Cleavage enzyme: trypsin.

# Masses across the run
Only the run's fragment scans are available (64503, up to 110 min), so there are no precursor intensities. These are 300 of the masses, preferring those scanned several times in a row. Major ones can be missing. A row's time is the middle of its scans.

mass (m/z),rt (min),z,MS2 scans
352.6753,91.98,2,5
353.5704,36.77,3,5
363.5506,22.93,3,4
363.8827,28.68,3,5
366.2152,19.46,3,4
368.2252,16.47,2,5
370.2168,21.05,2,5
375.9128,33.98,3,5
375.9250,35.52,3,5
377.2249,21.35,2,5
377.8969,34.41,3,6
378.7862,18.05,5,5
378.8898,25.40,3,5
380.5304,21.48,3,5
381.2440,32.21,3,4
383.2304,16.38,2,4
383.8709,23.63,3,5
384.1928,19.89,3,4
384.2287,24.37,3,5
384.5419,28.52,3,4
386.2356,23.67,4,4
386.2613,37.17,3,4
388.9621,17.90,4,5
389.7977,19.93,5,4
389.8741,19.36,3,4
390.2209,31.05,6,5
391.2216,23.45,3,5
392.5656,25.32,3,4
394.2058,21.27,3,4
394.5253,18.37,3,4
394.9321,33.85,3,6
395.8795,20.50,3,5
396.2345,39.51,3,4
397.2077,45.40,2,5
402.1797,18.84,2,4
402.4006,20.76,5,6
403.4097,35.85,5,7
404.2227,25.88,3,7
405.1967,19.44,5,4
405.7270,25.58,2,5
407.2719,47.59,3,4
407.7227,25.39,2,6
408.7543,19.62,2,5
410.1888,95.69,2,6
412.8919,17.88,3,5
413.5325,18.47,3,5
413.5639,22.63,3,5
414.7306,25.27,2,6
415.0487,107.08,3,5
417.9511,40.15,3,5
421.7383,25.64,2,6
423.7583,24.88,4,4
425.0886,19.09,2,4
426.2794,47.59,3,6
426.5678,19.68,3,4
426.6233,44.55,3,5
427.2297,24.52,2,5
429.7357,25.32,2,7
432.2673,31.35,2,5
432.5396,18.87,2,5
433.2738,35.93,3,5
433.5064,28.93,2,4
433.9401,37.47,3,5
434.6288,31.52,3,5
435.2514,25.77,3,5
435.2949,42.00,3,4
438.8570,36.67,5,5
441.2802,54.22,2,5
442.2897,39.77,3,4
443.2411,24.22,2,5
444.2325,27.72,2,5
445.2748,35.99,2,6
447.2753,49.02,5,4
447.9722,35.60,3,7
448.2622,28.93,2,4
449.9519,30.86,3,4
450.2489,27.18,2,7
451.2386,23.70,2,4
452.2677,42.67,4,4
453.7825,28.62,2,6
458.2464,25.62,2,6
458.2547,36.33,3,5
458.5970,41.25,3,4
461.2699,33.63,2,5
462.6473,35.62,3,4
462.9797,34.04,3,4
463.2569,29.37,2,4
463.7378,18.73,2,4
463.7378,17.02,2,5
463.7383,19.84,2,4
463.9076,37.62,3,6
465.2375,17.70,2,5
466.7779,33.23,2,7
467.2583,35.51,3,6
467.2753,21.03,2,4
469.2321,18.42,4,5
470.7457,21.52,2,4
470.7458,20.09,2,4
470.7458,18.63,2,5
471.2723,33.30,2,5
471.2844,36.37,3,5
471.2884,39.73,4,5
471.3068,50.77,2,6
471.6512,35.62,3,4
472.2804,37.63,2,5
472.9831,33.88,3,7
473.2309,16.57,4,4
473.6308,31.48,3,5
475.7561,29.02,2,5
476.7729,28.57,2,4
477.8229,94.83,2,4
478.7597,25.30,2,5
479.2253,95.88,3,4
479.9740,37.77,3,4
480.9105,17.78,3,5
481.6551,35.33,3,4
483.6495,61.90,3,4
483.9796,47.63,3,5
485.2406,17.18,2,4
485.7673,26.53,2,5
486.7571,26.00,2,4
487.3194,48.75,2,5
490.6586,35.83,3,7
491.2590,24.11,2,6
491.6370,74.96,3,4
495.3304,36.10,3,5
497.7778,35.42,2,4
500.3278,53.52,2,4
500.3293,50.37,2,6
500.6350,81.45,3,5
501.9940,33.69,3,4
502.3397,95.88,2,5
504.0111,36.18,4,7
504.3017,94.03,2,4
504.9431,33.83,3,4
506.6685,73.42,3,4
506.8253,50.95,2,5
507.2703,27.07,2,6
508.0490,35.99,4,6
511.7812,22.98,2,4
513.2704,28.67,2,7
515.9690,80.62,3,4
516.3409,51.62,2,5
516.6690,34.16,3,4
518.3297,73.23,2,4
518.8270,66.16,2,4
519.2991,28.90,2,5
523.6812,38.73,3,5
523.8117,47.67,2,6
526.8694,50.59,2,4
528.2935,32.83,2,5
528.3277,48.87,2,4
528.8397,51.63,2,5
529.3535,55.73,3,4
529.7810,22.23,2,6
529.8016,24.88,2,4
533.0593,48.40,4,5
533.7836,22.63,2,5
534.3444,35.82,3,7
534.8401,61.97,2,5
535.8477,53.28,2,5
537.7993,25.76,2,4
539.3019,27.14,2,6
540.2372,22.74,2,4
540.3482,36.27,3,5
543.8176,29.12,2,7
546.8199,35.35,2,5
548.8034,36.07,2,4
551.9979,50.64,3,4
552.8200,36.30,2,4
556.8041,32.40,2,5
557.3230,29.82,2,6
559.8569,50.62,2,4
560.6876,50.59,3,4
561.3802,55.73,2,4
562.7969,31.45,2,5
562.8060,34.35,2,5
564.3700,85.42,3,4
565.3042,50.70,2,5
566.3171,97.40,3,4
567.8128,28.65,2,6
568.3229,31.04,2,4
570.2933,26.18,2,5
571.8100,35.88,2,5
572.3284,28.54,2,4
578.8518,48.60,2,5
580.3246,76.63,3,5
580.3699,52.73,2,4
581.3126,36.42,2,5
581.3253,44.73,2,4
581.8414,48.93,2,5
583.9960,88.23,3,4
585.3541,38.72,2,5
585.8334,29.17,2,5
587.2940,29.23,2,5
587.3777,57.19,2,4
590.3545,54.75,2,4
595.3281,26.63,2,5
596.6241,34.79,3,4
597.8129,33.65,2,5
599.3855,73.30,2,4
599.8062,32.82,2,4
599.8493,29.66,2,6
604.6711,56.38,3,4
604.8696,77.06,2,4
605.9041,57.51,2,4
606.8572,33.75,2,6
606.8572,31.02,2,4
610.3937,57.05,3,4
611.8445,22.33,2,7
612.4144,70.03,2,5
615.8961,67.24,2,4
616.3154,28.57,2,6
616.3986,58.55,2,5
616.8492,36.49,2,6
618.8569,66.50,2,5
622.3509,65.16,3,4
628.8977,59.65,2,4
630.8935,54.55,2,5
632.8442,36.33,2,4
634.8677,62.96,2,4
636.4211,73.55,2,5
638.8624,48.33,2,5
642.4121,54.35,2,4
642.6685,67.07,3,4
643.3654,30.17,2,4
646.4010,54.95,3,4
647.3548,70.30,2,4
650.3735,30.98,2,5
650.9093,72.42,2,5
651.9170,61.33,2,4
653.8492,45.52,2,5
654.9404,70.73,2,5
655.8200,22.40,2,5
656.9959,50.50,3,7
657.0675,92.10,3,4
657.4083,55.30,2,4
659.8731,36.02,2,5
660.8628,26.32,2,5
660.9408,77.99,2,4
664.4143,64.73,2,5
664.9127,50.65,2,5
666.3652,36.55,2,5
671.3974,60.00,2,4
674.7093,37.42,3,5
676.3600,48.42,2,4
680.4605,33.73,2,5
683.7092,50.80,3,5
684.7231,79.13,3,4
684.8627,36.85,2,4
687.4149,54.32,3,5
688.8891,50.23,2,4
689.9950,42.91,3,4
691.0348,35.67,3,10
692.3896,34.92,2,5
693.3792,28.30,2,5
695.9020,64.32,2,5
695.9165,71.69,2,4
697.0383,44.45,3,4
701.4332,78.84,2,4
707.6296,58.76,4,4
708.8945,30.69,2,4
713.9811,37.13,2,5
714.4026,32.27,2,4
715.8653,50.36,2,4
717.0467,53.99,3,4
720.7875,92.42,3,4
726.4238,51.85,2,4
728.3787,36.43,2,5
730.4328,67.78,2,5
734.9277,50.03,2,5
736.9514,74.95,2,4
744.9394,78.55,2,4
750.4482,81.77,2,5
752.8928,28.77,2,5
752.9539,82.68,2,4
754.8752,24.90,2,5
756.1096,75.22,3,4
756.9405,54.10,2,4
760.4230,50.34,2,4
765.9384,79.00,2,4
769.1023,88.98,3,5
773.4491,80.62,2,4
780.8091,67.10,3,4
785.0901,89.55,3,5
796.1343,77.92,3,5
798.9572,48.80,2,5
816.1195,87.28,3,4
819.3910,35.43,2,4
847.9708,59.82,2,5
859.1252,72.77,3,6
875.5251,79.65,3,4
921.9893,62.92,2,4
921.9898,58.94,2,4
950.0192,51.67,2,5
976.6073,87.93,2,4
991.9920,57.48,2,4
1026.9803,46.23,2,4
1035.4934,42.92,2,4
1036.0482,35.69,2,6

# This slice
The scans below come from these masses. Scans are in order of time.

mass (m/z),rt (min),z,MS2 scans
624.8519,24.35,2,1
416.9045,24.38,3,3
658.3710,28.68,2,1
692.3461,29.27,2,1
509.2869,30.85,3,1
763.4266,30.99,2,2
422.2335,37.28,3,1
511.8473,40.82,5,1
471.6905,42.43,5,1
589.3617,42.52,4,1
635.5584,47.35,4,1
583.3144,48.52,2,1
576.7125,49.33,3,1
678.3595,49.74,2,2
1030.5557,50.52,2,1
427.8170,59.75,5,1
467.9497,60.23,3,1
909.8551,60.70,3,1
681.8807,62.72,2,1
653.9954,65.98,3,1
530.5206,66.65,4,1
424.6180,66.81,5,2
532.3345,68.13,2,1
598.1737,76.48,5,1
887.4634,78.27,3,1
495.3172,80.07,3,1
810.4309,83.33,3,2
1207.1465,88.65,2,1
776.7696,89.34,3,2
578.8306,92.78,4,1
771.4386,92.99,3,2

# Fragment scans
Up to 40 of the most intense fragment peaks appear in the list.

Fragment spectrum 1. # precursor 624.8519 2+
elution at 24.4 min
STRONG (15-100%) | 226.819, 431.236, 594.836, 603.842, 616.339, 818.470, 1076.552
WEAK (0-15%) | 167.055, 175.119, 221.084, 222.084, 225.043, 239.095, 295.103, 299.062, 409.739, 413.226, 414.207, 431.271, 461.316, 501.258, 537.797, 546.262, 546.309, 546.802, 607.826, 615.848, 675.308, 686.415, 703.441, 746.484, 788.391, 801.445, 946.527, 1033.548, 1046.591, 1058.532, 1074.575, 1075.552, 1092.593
Marked peaks:
- 175.12: y1
- 409.74: b4²⁺
- 413.23: y3-H2O
- 414.21: y3-NH3
- 431.24: y3
- 461.32: b1
- 537.80: b6²⁺
- 546.26: y4
- 615.85: p-H2O²⁺
- 616.34: p-NH3²⁺
- 675.31: y5
- 686.42: b3-NH3
- 703.44: b3
- 788.39: y6
- 801.45: b4-NH3
- 818.47: b4
- 946.53: b5
Matches: {"[TMTpro]-RLEDQQR": "confident, 99%"}

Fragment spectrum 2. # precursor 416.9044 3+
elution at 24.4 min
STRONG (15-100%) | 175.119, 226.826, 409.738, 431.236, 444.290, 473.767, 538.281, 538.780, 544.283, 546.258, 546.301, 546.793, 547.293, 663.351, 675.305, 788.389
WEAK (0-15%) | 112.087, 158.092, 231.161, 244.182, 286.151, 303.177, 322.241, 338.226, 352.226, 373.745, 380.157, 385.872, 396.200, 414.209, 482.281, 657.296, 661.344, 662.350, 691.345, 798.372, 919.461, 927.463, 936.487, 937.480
The same neutral mass as scan 1, in a different charge state and at about the same time. Shared peaks include that scan's b4²⁺, y1, y3, y4, y5 and y6.
Marked peaks:
- 112.09: imm R-NH3
- 158.09: y1-NH3
- 175.12: y1
- 231.16: b1²⁺
- 286.15: y2-NH3
- 303.18: y2
- 352.23: b3²⁺
- 409.74: b4²⁺
- 414.21: y3-NH3
- 431.24: y3
- 473.77: b5²⁺
- 546.26: y4
- 657.30: y5-H2O
- 675.31: y5
- 788.39: y6
Matches: {"[TMTpro]-RLEDQQR": "confident, 99%"}

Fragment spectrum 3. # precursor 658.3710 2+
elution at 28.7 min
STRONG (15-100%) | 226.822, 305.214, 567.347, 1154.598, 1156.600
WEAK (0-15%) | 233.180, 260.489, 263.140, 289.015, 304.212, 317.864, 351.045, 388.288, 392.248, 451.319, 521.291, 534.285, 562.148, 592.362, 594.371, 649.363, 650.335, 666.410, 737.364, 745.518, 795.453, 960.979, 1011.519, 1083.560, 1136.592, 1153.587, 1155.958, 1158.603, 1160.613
Marked peaks:
- 305.21: cleaved tag
- 392.25: b1
- 451.32: y1
- 521.29: b2
- 649.36: p-H2O²⁺
- 795.45: y5
Matches: {"[TMTpro]-SEGTADK[TMTpro]": "probable, 85%"}

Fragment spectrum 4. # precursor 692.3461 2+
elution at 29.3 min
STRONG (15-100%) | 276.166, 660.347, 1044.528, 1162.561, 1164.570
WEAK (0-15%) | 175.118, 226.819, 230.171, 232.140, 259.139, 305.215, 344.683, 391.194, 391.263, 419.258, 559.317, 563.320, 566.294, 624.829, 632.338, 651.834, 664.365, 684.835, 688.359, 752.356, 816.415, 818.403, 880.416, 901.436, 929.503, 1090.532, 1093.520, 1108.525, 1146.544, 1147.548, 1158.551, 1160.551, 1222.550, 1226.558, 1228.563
Marked peaks:
- 175.12: y1
- 259.14: y2-NH3
- 276.17: y2
- 305.22: cleaved tag
- 391.19: y3
- 391.26: a1
- 419.26: b1
- 559.32: b3-CH4SO
- 566.29: b2
- 632.34: y5
- 660.35: p-CH4SO²⁺
- 688.36: b4-CH4SO
- 752.36: b4
- 816.42: b5-CH4SO
- 818.40: y7
- 880.42: b5
- 901.44: y8-CH4SO
- 929.50: b6-CH4SO
- 1044.53: b7-CH4SO
- 1108.53: b7
Matches: {"[TMTpro]-NM[Oxidation]GEQIDTR": "confident, 99%"}

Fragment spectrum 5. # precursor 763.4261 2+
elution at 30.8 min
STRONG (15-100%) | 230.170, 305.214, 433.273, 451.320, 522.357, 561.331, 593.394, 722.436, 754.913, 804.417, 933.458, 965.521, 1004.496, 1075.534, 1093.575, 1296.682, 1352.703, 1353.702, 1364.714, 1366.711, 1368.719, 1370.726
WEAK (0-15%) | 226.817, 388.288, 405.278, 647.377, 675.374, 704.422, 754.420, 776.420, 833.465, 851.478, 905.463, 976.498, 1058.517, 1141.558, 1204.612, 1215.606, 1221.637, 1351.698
Marked peaks:
- 305.21: cleaved tag
- 405.28: a1
- 433.27: b1
- 451.32: y1
- 522.36: y2
- 561.33: b2
- 593.39: y3
- 647.38: a3
- 675.37: b3
- 704.42: y4-H2O
- 722.44: y4
- 754.42: p-H2O²⁺
- 754.91: p-NH3²⁺
- 776.42: a4
- 804.42: b4
- 833.47: y5-H2O
- 851.48: y5
- 905.46: a5
- 933.46: b5
- 965.52: y6
- 976.50: a6
- 1004.50: b6
- 1075.53: b7
- 1093.58: y7
Matches: {"[TMTpro]-QQNEEAAK[TMTpro]": "confident, 99%"}

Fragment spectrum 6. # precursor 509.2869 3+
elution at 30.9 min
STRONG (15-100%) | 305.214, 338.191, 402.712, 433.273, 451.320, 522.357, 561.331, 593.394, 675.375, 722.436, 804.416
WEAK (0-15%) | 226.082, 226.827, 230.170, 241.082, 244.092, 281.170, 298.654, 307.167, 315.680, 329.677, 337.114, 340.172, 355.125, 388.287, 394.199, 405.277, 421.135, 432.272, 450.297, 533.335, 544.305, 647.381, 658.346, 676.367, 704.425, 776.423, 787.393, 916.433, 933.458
The same neutral mass as scan 5, in a different charge state and at about the same time. Recurring here: that scan's b2, b3, b4, b5, y1, y2, y3 and y4.
Marked peaks:
- 226.08: internal NE-H2O
- 244.09: internal NE
- 305.21: cleaved tag
- 405.28: a1
- 433.27: b1
- 451.32: y1
- 522.36: y2
- 533.34: a2
- 544.31: b2-NH3
- 561.33: b2
- 593.39: y3
- 647.38: a3
- 658.35: b3-NH3
- 675.38: b3
- 704.43: y4-H2O
- 722.44: y4
- 776.42: a4
- 787.39: b4-NH3
- 804.42: b4
- 916.43: b5-NH3
- 933.46: b5
Matches: {"[TMTpro]-QQNEEAAK[TMTpro]": "confident, 99%"}

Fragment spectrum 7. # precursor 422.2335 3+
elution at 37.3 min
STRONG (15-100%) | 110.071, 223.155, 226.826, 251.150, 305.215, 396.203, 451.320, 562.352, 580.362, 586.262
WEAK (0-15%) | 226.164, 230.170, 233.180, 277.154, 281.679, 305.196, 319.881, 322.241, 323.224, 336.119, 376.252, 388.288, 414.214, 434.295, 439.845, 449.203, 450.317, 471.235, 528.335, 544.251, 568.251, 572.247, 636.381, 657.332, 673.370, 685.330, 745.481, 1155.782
Marked peaks:
- 110.07: imm H
- 223.16: a2
- 226.16: y1²⁺
- 251.15: b2
- 277.15: internal IY
- 281.68: y2-H2O²⁺
- 305.22: cleaved tag
- 336.12: internal YGD
- 396.20: b3-H2O
- 414.21: b3
- 434.30: y1-NH3
- 449.20: internal IYGD
- 451.32: y1
- 471.24: b4
- 562.35: y2-H2O
- 568.25: b5-H2O
- 580.36: y2
- 586.26: b5
- 657.33: a6
- 685.33: b6
Matches: {"HIYGDVEK[TMTpro]": "confident, 99%"}

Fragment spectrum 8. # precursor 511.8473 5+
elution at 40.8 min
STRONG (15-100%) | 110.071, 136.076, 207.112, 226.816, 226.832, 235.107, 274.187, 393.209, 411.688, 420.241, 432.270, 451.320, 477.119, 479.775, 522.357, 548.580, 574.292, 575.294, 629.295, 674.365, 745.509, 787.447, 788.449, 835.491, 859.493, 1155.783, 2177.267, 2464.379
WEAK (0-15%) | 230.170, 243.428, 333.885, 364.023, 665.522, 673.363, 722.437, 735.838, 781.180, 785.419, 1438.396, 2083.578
Marked peaks:
- 110.07: imm H
- 136.08: imm Y
- 393.21: b4²⁺
- 420.24: b1
- 451.32: y1
- 522.36: y2
- 629.30: b8²⁺
- 722.44: y4
- 785.42: b4
Matches: {"[TMTpro]-DHLDYHGDM[Oxidation]EHYEAAK[TMTpro]": "probable, 90%"}

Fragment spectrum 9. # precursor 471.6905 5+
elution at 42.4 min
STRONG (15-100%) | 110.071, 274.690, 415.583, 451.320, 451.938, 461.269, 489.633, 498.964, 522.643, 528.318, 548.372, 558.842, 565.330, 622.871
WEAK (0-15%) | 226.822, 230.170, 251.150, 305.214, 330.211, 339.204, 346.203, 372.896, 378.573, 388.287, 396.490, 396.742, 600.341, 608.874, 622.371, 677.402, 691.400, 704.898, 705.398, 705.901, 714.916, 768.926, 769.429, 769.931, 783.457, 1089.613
Marked peaks:
- 110.07: imm H
- 251.15: internal HL
- 274.69: y2²⁺
- 305.21: cleaved tag
- 330.21: b3³⁺
- 339.20: internal QLP
- 372.90: b4³⁺
- 415.58: b5³⁺
- 451.32: y1
- 461.27: b6³⁺
- 498.96: b7³⁺
- 522.64: b8³⁺
- 548.37: y2
- 558.84: b4²⁺
- 565.33: b9³⁺
- 622.87: b5²⁺
- 691.40: b6²⁺
- 783.46: b8²⁺
Matches: {"[TMTpro]-NK[TMTpro]HQQHLAQLPK[TMTpro]": "confident, 99%"}

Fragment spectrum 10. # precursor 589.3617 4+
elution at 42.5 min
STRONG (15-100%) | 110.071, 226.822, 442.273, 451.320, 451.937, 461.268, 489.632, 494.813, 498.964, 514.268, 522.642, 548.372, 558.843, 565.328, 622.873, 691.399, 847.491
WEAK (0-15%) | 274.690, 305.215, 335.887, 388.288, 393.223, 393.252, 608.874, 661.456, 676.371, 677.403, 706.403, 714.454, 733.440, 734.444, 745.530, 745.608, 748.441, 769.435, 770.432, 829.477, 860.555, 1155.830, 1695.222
The same neutral mass as scan 9, in a different charge state and at about the same time. The peaks in common include scan 9's b6²⁺, b6³⁺, b7³⁺, b8³⁺, b9³⁺, y1, y2 and y2²⁺.
Marked peaks:
- 110.07: imm H
- 274.69: y2²⁺
- 305.22: cleaved tag
- 451.32: y1
- 461.27: b6³⁺
- 494.81: b3²⁺
- 498.96: b7³⁺
- 522.64: b8³⁺
- 548.37: y2
- 558.84: b4²⁺
- 565.33: b9³⁺
- 622.87: b5²⁺
- 661.46: y3
- 691.40: b6²⁺
- 847.49: b9²⁺
- 860.56: y5
Matches: {"[TMTpro]-NK[TMTpro]HQQHLAQLPK[TMTpro]": "confident, 99%"}

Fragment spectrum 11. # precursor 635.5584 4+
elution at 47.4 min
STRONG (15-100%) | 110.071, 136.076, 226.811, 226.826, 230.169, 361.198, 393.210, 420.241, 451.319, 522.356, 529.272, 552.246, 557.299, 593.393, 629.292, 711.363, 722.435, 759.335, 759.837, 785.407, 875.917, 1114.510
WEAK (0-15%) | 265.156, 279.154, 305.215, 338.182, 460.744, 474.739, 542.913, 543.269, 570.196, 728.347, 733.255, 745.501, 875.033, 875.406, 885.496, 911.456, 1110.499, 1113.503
Compared with scan 8, this peptide measures about 16.00 Da lighter. The peaks in common include scan 8's b1, b4, b4²⁺, b8²⁺, y1, y2 and y4.
Marked peaks:
- 110.07: imm H
- 136.08: imm Y
- 279.15: b2²⁺
- 305.22: cleaved tag
- 393.21: b4²⁺
- 420.24: b1
- 451.32: y1
- 474.74: b5²⁺
- 522.36: y2
- 543.27: b6²⁺
- 552.25: b11³⁺
- 557.30: b2
- 593.39: y3
- 629.29: b8²⁺
- 722.44: y4
- 759.34: b10²⁺
- 759.84: b10²⁺ isotope
- 785.41: b4
- 885.50: y5
Matches: {"[TMTpro]-DHLDYHGDMEHYEAAK[TMTpro]": "confident, 99%"}

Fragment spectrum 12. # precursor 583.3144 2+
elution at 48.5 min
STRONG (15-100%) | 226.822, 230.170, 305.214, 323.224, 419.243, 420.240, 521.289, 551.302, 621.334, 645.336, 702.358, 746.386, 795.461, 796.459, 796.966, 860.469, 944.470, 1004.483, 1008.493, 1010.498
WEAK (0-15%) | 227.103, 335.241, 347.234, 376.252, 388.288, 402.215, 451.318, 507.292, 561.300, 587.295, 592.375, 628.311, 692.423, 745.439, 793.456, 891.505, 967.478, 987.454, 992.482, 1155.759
Marked peaks:
- 305.21: cleaved tag
- 402.22: y3-NH3
- 419.24: y3
- 420.24: b1
- 521.29: b2
- 628.31: y5-NH3
- 645.34: y5
- 746.39: y6
- 860.47: b5
Matches: {"[TMTpro]-DTPELMR": "likely, 65%"}

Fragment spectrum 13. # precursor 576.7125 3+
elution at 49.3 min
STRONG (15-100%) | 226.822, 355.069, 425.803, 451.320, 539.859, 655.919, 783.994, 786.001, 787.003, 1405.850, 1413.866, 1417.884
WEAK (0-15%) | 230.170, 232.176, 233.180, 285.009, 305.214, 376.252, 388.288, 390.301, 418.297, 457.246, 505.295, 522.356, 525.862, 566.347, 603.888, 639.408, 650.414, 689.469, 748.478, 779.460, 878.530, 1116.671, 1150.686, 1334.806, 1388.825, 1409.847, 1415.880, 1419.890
Marked peaks:
- 305.21: cleaved tag
- 390.30: a1
- 418.30: b1
- 425.80: b2²⁺
- 451.32: y1
- 522.36: y2
- 539.86: b4²⁺
- 603.89: b5²⁺
- 639.41: b6²⁺
- 650.41: y3
- 655.92: y6²⁺
- 779.46: y4
- 878.53: y5
Matches: {"[TMTpro]-IK[TMTpro]VEQAK[TMTpro]": "confident, 99%"}

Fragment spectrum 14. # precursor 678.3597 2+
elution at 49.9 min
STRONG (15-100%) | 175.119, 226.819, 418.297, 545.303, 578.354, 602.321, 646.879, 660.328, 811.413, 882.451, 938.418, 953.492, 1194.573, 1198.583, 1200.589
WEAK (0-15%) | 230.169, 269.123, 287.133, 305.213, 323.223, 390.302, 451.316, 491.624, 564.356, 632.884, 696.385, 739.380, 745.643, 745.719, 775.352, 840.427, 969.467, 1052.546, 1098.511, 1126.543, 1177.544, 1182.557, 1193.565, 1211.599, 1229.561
Marked peaks:
- 175.12: y1
- 287.13: y2-NH3
- 305.21: cleaved tag
- 390.30: a1
- 418.30: b1
- 545.30: y5
- 660.33: y6
- 696.39: b3
- 775.35: y7
- 811.41: b4
- 882.45: b5
- 938.42: y8
- 953.49: b6
- 1052.55: b7
Matches: {"[TMTpro]-IYDDAAVER": "confident, 99%"}

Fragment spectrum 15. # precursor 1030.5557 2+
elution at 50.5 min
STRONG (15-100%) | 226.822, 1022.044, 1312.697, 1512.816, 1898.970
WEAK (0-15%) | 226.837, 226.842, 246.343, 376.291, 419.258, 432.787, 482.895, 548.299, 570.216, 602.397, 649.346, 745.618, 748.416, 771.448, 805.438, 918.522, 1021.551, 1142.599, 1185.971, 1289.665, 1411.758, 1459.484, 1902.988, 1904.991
Marked peaks:
- 419.26: b1
- 548.30: b2
- 649.35: b3
- 748.42: b4
- 771.45: y6
- 805.44: b5
- 918.52: b6
- 1021.55: p-H2O²⁺
- 1022.04: p-NH3²⁺
- 1142.60: y9
- 1289.67: b9
- 1312.70: y11
- 1411.76: y12
- 1512.82: y13
Matches: {"[TMTpro]-NETVGIQNEQVQQIR": "confident, 99%"}

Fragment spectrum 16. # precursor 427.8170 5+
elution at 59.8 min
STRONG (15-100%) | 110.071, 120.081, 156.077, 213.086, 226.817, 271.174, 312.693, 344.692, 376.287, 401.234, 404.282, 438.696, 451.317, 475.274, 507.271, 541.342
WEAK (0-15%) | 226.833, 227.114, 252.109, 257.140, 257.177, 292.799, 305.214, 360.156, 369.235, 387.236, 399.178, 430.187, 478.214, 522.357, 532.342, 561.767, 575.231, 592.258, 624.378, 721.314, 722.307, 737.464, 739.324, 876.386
Marked peaks:
- 110.07: imm H
- 120.08: imm F
- 156.08: y1
- 213.09: internal PD
- 227.11: y2
- 252.11: internal NH
- 271.17: b2²⁺
- 292.80: y7³⁺
- 305.21: cleaved tag
- 344.69: b3²⁺
- 360.16: internal PDF
- 376.29: a1
- 399.18: internal HFN
- 401.23: b4²⁺
- 404.28: b1
- 430.19: y7-NH3²⁺
- 438.70: y7²⁺
- 478.21: y4
- 507.27: b6²⁺
- 541.34: b2
- 561.77: y9²⁺
- 575.23: y5-NH3
- 592.26: y5
- 624.38: b3-CH4SO
- 737.46: b4-CH4SO
- 739.32: y6
- 876.39: y7
Matches: {"[TMTpro]-VHM[Oxidation]LPDFVHFNHNAH": "confident, 99%"}

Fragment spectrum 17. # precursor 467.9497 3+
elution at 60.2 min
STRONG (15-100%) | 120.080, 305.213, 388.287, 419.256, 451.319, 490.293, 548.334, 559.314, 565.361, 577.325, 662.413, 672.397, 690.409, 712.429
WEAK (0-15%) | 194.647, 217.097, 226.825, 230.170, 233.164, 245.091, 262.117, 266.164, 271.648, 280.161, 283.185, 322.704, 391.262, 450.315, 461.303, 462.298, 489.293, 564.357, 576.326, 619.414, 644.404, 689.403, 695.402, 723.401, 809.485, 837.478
Marked peaks:
- 120.08: imm F
- 262.12: internal FN
- 283.19: y2²⁺
- 305.21: cleaved tag
- 391.26: a1
- 419.26: b1
- 451.32: y1
- 462.30: a2
- 490.29: b2
- 548.33: y2-NH3
- 559.31: b3-H2O
- 565.36: y2
- 577.33: b3
- 662.41: a4
- 672.40: b4-H2O
- 690.41: b4
- 695.40: y3-NH3
- 712.43: y3
- 809.49: a5
- 837.48: b5
Matches: {"[TMTpro]-NASLFNK[TMTpro]": "confident, 99%"}

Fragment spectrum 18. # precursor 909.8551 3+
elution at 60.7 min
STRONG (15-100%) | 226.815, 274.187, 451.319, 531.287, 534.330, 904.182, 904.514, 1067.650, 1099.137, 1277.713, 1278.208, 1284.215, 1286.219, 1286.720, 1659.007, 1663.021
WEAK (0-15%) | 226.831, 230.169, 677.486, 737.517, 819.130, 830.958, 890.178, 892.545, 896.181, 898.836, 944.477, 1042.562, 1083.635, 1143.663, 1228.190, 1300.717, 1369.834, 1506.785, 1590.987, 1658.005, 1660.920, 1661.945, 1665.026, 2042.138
Marked peaks:
- 274.19: y2
- 531.29: y4
- 534.33: b7²⁺
- 830.96: y11²⁺
- 892.55: b10²⁺
- 904.18: p-NH3³⁺
- 904.51: p-NH3³⁺ isotope
- 944.48: y8
- 1067.65: b7
- 1099.14: b14²⁺
- 1660.92: y11
Matches: {"[TMTpro]-ALRPLPDK[TMTpro]FHGLQDQEVR": "possible, 60%"}
Further peaks fit a co-eluting peptide: [TMTpro]-K[TMTpro]YQDLIK[TMTpro], charge 2, m/z 910.57; its peaks: y1 451.32, y3 677.49, y6 1083.64, b4 1143.66, b6 1369.83

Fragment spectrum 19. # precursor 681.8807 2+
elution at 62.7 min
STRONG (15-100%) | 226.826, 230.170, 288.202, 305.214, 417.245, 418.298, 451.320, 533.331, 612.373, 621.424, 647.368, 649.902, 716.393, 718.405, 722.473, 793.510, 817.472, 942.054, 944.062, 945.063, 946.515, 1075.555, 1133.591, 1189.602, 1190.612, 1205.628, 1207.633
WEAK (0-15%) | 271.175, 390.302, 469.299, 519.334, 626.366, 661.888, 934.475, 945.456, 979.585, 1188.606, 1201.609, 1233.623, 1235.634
Marked peaks:
- 271.18: y2-NH3
- 288.20: y2
- 305.21: cleaved tag
- 390.30: a1
- 417.25: y3
- 418.30: b1
- 647.37: b3
- 716.39: y6
- 718.41: b4
- 817.47: b5
- 945.46: y8
- 946.52: b6
- 1075.56: b7
Matches: {"[TMTpro]-LNDAVEELR": "confident, 99%"}
Further peaks fit a co-eluting peptide: [TMTpro]-K[TMTpro]AEQWATGLK[TMTpro], charge 3, m/z 682.08; its peaks: y1 451.32, y3 621.42, y4 722.47, y5 793.51, y6 979.59

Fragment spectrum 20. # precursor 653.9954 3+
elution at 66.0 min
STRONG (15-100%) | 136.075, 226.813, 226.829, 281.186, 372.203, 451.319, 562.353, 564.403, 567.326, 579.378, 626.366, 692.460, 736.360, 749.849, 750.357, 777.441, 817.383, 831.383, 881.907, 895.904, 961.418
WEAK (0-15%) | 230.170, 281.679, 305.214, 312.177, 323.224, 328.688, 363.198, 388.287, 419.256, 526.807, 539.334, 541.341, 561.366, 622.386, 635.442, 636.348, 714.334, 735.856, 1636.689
Marked peaks: no assignments
Matches: unidentified

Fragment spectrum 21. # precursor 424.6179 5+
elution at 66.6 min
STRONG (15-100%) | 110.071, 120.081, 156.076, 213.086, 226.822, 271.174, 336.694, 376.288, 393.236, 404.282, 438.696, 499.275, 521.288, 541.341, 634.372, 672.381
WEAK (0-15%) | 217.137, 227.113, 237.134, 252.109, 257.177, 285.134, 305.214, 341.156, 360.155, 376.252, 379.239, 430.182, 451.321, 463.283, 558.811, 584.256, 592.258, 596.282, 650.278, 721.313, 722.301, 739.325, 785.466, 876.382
Against scan 16, this peptide measures about 16.00 Da lighter. Recurring here: that scan's b2, b2²⁺, y1, y2, y5, y6, y7 and y7²⁺. Moved by the same mass, divided by the ion's charge: that scan's b3²⁺ to 336.69, b4²⁺ to 393.24, b6²⁺ to 499.28.
Marked peaks:
- 110.07: imm H
- 120.08: imm F
- 156.08: y1
- 213.09: internal PD
- 227.11: y2
- 237.13: internal VH
- 252.11: internal NH
- 271.17: b2²⁺
- 285.13: internal HF
- 305.21: cleaved tag
- 336.69: b3²⁺
- 341.16: y3
- 360.16: internal PDF
- 376.29: a1
- 393.24: b4²⁺
- 404.28: b1
- 430.18: y7-NH3²⁺
- 438.70: y7²⁺
- 499.28: b6²⁺
- 541.34: b2
- 592.26: y5
- 596.28: internal PDFVH
- 672.38: b3
- 722.30: y6-NH3
- 739.33: y6
- 785.47: b4
- 876.38: y7
Matches: {"[TMTpro]-VHMLPDFVHFNHNAH": "confident, 99%"}

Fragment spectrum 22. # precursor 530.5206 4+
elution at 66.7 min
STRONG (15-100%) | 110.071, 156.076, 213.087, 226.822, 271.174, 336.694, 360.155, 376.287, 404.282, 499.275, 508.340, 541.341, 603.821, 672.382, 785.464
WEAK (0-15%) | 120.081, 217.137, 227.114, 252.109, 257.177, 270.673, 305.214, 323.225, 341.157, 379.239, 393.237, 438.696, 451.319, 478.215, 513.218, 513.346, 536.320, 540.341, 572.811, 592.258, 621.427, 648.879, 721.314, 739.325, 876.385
Same neutral mass as scan 21, at another charge and at about the same time. Recurring here: that scan's b6²⁺, y1, y2, y3, y5, y6, y7 and y7²⁺.
Marked peaks:
- 110.07: imm H
- 120.08: imm F
- 156.08: y1
- 213.09: internal PD
- 227.11: y2
- 252.11: internal NH
- 271.17: b2²⁺
- 305.21: cleaved tag
- 336.69: b3²⁺
- 341.16: y3
- 360.16: internal PDF
- 376.29: a1
- 393.24: b4²⁺
- 404.28: b1
- 438.70: y7²⁺
- 478.22: y4
- 499.28: b6²⁺
- 513.22: internal FNHN
- 513.35: a2
- 541.34: b2
- 572.81: b7²⁺
- 592.26: y5
- 672.38: b3
- 739.33: y6
- 785.46: b4
- 876.39: y7
Matches: {"[TMTpro]-VHMLPDFVHFNHNAH": "confident, 99%"}

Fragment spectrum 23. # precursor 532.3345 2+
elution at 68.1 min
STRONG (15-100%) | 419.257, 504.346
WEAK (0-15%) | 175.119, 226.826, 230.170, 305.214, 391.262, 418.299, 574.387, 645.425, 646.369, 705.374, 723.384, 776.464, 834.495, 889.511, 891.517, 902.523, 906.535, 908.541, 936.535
Marked peaks:
- 175.12: y1
- 305.21: cleaved tag
- 418.30: b1
- 574.39: b3
- 645.43: b4
- 646.37: y6
- 776.46: b5
Matches: {"[TMTpro]-IGVAMLR": "probable, 90%"}

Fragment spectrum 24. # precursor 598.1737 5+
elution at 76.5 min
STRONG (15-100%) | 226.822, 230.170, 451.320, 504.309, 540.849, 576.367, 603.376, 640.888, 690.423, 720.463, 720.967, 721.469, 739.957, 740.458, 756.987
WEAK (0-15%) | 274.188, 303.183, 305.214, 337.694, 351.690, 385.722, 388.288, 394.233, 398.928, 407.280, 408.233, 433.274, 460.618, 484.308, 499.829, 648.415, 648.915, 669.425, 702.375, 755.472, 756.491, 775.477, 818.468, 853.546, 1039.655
Marked peaks:
- 305.21: cleaved tag
- 398.93: y5³⁺
- 451.32: y1
- 484.31: b3²⁺
- 499.83: y3²⁺
- 540.85: b4²⁺
- 576.37: b5²⁺
- 640.89: b6²⁺
- 648.42: y6²⁺
- 648.92: y6²⁺ isotope
- 690.42: b7²⁺
- 739.96: b8²⁺
- 740.46: b8²⁺ isotope
- 775.48: b9²⁺
Matches: {"[TMTpro]-TK[TMTpro]ELAEVVAAATPVK[TMTpro]DK[TMTpro]": "confident, 99%"}

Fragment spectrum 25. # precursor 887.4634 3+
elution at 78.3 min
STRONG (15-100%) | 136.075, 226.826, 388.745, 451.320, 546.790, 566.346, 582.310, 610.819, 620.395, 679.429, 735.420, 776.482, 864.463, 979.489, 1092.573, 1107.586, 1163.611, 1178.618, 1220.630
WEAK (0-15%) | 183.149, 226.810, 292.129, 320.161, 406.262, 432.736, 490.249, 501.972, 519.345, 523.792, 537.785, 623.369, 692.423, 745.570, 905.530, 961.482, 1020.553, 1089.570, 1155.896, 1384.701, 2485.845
Marked peaks:
- 136.08: imm Y
- 292.13: internal AGY
- 320.16: internal GYV
- 388.75: y4²⁺
- 406.26: b1
- 451.32: y1
- 519.35: b2
- 566.35: y2
- 620.40: b3
- 679.43: y3
- 735.42: b4
- 776.48: y4
- 864.46: b5
- 905.53: y5
- 961.48: b6-H2O
- 979.49: b6
- 1020.55: y6
- 1089.57: y7-H2O
- 1092.57: b7
- 1107.59: y7
- 1163.61: b8
- 1178.62: y8
- 1220.63: b9
Matches: {"[TMTpro]-TLTDEDIAGYVASDEPLDK[TMTpro]": "confident, 99%"}

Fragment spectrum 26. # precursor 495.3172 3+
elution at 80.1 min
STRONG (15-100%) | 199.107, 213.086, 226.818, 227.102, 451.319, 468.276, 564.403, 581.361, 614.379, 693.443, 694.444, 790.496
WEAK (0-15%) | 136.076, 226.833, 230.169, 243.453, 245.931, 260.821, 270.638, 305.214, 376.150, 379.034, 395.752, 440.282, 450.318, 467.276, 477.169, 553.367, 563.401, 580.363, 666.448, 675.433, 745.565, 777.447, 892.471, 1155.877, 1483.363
Marked peaks:
- 136.08: imm Y
- 199.11: internal PE-CO
- 227.10: internal PE
- 305.21: cleaved tag
- 395.75: y4²⁺
- 440.28: a1
- 451.32: y1
- 468.28: b1
- 553.37: a2
- 564.40: y2
- 581.36: b2
- 666.45: a3
- 675.43: y3-H2O
- 693.44: y3
- 694.44: b3
- 790.50: y4
Matches: {"[TMTpro]-YIIPELK[TMTpro]": "confident, 99%"}

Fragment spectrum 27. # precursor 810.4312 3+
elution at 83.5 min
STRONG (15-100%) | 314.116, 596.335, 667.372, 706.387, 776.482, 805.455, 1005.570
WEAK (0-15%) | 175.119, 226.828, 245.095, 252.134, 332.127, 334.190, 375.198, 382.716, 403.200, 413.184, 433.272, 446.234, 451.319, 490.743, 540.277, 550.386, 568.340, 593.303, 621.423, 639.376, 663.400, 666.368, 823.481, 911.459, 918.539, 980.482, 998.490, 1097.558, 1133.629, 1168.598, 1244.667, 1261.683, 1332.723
Marked peaks:
- 175.12: y1
- 245.10: internal PM[Oxidation]
- 314.12: internal PM[Oxidation]S-H2O
- 332.13: internal PM[Oxidation]S
- 375.20: y3
- 433.27: b1
- 446.23: y4
- 568.34: a2
- 593.30: y5
- 596.34: b2
- 639.38: a3
- 667.37: b3
- 706.39: y6
- 805.46: y7
- 911.46: b5
- 918.54: y8
- 980.48: b6-H2O
- 998.49: b6
- 1005.57: y9
- 1097.56: b7
- 1133.63: y10
- 1168.60: b8
- 1244.67: y11-NH3
- 1261.68: y11
- 1332.72: y12
Matches: {"[TMTpro]-QYAPM[Oxidation]SVAQQSLVLFAAER": "confident, 99%"}
Further peaks fit a co-eluting peptide: [TMTpro]-ITSGLPATLGGYGISDAVK[TMTpro], charge 3, m/z 810.14; its peaks: y1 451.32, y2 550.39, y3 621.42, b4 663.40, b5 776.48, y5 823.48

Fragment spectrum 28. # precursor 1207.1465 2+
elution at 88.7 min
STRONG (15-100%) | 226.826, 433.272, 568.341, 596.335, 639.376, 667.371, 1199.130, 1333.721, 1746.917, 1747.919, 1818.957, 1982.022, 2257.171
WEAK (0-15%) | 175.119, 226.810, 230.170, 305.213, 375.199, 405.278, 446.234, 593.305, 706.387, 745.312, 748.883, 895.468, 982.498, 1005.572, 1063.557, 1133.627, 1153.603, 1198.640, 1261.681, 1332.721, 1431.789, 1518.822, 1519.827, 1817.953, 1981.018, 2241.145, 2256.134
Compared with scan 27, this peptide measures about 15.99 Da lighter. Shared peaks include scan 27's y3, y4, y5, y6, y9, y10, y11 and y12. Shifted by that mass: scan 27's b5 to 895.47, b6 to 982.50.
Marked peaks:
- 175.12: y1
- 305.21: cleaved tag
- 375.20: y3
- 405.28: a1
- 433.27: b1
- 446.23: y4
- 568.34: a2
- 593.31: y5
- 596.34: b2
- 639.38: a3
- 667.37: b3
- 706.39: y6
- 895.47: b5
- 982.50: b6
- 1005.57: y9
- 1063.56: b7-H2O
- 1133.63: y10
- 1198.64: p-NH3²⁺
- 1261.68: y11
- 1332.72: y12
- 1333.72: y12 isotope
- 1431.79: y13
- 1518.82: y14
- 1519.83: y14 isotope
- 1746.92: y16
- 1747.92: y16 isotope
- 1817.95: y17
- 1981.02: y18
- 1982.02: y18 isotope
Matches: {"[TMTpro]-QYAPMSVAQQSLVLFAAER": "confident, 99%"}

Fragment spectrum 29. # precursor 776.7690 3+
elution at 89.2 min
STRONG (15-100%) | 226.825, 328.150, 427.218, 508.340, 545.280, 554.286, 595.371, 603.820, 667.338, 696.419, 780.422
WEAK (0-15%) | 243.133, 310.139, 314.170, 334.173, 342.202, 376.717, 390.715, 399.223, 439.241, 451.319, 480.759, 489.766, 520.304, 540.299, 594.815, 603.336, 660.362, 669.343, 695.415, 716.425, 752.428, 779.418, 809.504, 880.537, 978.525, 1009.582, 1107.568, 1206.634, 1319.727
Marked peaks:
- 243.13: internal LE
- 310.14: internal PTE-H2O
- 314.17: internal LEA
- 328.15: internal PTE
- 342.20: internal EVL
- 427.22: internal PTEV
- 451.32: y1
- 508.34: y2
- 520.30: b2
- 540.30: internal PTEVL
- 595.37: y3
- 603.34: b3-CH4SO
- 667.34: b3
- 669.34: internal PTEVLE
- 696.42: y4
- 716.43: b4-CH4SO
- 752.43: a4
- 780.42: b4
- 809.50: y5
- 880.54: y6
- 978.53: b6
- 1009.58: y7
- 1107.57: b7
- 1206.63: b8
- 1319.73: b9
Matches: {"[TMTpro]-TNM[Oxidation]IPTEVLEAITSGK[TMTpro]": "confident, 99%"}

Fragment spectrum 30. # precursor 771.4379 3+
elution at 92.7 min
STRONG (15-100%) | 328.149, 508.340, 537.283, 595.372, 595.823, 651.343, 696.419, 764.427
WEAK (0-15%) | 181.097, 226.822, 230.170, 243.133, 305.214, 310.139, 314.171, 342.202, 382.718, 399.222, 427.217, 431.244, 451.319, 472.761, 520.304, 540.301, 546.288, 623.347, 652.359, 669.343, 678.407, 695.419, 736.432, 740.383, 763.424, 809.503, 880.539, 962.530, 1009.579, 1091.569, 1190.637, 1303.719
Against scan 29, this peptide measures about 15.99 Da lighter. Shared peaks include that scan's b2, y1, y2, y3, y4, y5, y6 and y7. Moved by the same mass: that scan's b3 to 651.34, b4 to 764.43, b6 to 962.53, b7 to 1091.57, b8 to 1190.64.
Marked peaks:
- 243.13: internal LE
- 305.21: cleaved tag
- 310.14: internal PTE-H2O
- 314.17: internal LEA
- 328.15: internal PTE
- 342.20: internal EVL
- 427.22: internal PTEV
- 451.32: y1
- 508.34: y2
- 520.30: b2
- 540.30: internal PTEVL
- 595.37: y3
- 623.35: a3
- 651.34: b3
- 669.34: internal PTEVLE
- 678.41: y4-H2O
- 696.42: y4
- 736.43: a4
- 764.43: b4
- 809.50: y5
- 880.54: y6
- 962.53: b6
- 1009.58: y7
- 1091.57: b7
- 1190.64: b8
- 1303.72: b9
Matches: {"[TMTpro]-TNMIPTEVLEAITSGK[TMTpro]": "confident, 99%"}

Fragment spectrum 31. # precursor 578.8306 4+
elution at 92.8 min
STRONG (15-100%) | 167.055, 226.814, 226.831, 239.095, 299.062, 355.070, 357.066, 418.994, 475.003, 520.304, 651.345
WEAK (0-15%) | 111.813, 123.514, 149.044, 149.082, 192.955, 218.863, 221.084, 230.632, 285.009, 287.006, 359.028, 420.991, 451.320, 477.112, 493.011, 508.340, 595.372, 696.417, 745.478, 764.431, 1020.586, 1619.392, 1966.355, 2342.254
Same neutral mass as scan 30, in a different charge state and at about the same time. The peaks in common include that scan's b2, b3, b4, y1, y2, y3 and y4.
Marked peaks:
- 451.32: y1
- 508.34: y2
- 520.30: b2
- 595.37: y3
- 651.35: b3
- 696.42: y4
- 764.43: b4
Matches: {"[TMTpro]-TNMIPTEVLEAITSGK[TMTpro]": "probable, 90%"}

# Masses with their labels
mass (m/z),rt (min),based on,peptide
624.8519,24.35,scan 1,[TMTpro]-RLEDQQR
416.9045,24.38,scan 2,[TMTpro]-RLEDQQR
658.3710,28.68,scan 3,[TMTpro]-SEGTADK[TMTpro]
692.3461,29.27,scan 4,[TMTpro]-NM[Oxidation]GEQIDTR
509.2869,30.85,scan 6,[TMTpro]-QQNEEAAK[TMTpro]
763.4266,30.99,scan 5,[TMTpro]-QQNEEAAK[TMTpro]
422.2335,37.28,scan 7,HIYGDVEK[TMTpro]
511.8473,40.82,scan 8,[TMTpro]-DHLDYHGDM[Oxidation]EHYEAAK[TMTpro]
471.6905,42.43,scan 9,[TMTpro]-NK[TMTpro]HQQHLAQLPK[TMTpro]
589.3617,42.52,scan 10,[TMTpro]-NK[TMTpro]HQQHLAQLPK[TMTpro]
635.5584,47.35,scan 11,[TMTpro]-DHLDYHGDMEHYEAAK[TMTpro]
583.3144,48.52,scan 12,[TMTpro]-DTPELMR (uncertain)
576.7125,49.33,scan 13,[TMTpro]-IK[TMTpro]VEQAK[TMTpro]
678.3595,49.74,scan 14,[TMTpro]-IYDDAAVER
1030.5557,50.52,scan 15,[TMTpro]-NETVGIQNEQVQQIR
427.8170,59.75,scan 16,[TMTpro]-VHM[Oxidation]LPDFVHFNHNAH
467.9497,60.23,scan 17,[TMTpro]-NASLFNK[TMTpro]
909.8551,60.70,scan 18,[TMTpro]-ALRPLPDK[TMTpro]FHGLQDQEVR (uncertain)
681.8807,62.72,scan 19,[TMTpro]-LNDAVEELR
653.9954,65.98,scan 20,not assigned
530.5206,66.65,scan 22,[TMTpro]-VHMLPDFVHFNHNAH
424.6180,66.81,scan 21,[TMTpro]-VHMLPDFVHFNHNAH
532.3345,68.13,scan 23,[TMTpro]-IGVAMLR
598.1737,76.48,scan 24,[TMTpro]-TK[TMTpro]ELAEVVAAATPVK[TMTpro]DK[TMTpro]
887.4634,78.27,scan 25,[TMTpro]-TLTDEDIAGYVASDEPLDK[TMTpro]
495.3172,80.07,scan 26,[TMTpro]-YIIPELK[TMTpro]
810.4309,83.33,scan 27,[TMTpro]-QYAPM[Oxidation]SVAQQSLVLFAAER
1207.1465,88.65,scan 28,[TMTpro]-QYAPMSVAQQSLVLFAAER
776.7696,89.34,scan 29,[TMTpro]-TNM[Oxidation]IPTEVLEAITSGK[TMTpro]
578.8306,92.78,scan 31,[TMTpro]-TNMIPTEVLEAITSGK[TMTpro]
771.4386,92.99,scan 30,[TMTpro]-TNMIPTEVLEAITSGK[TMTpro]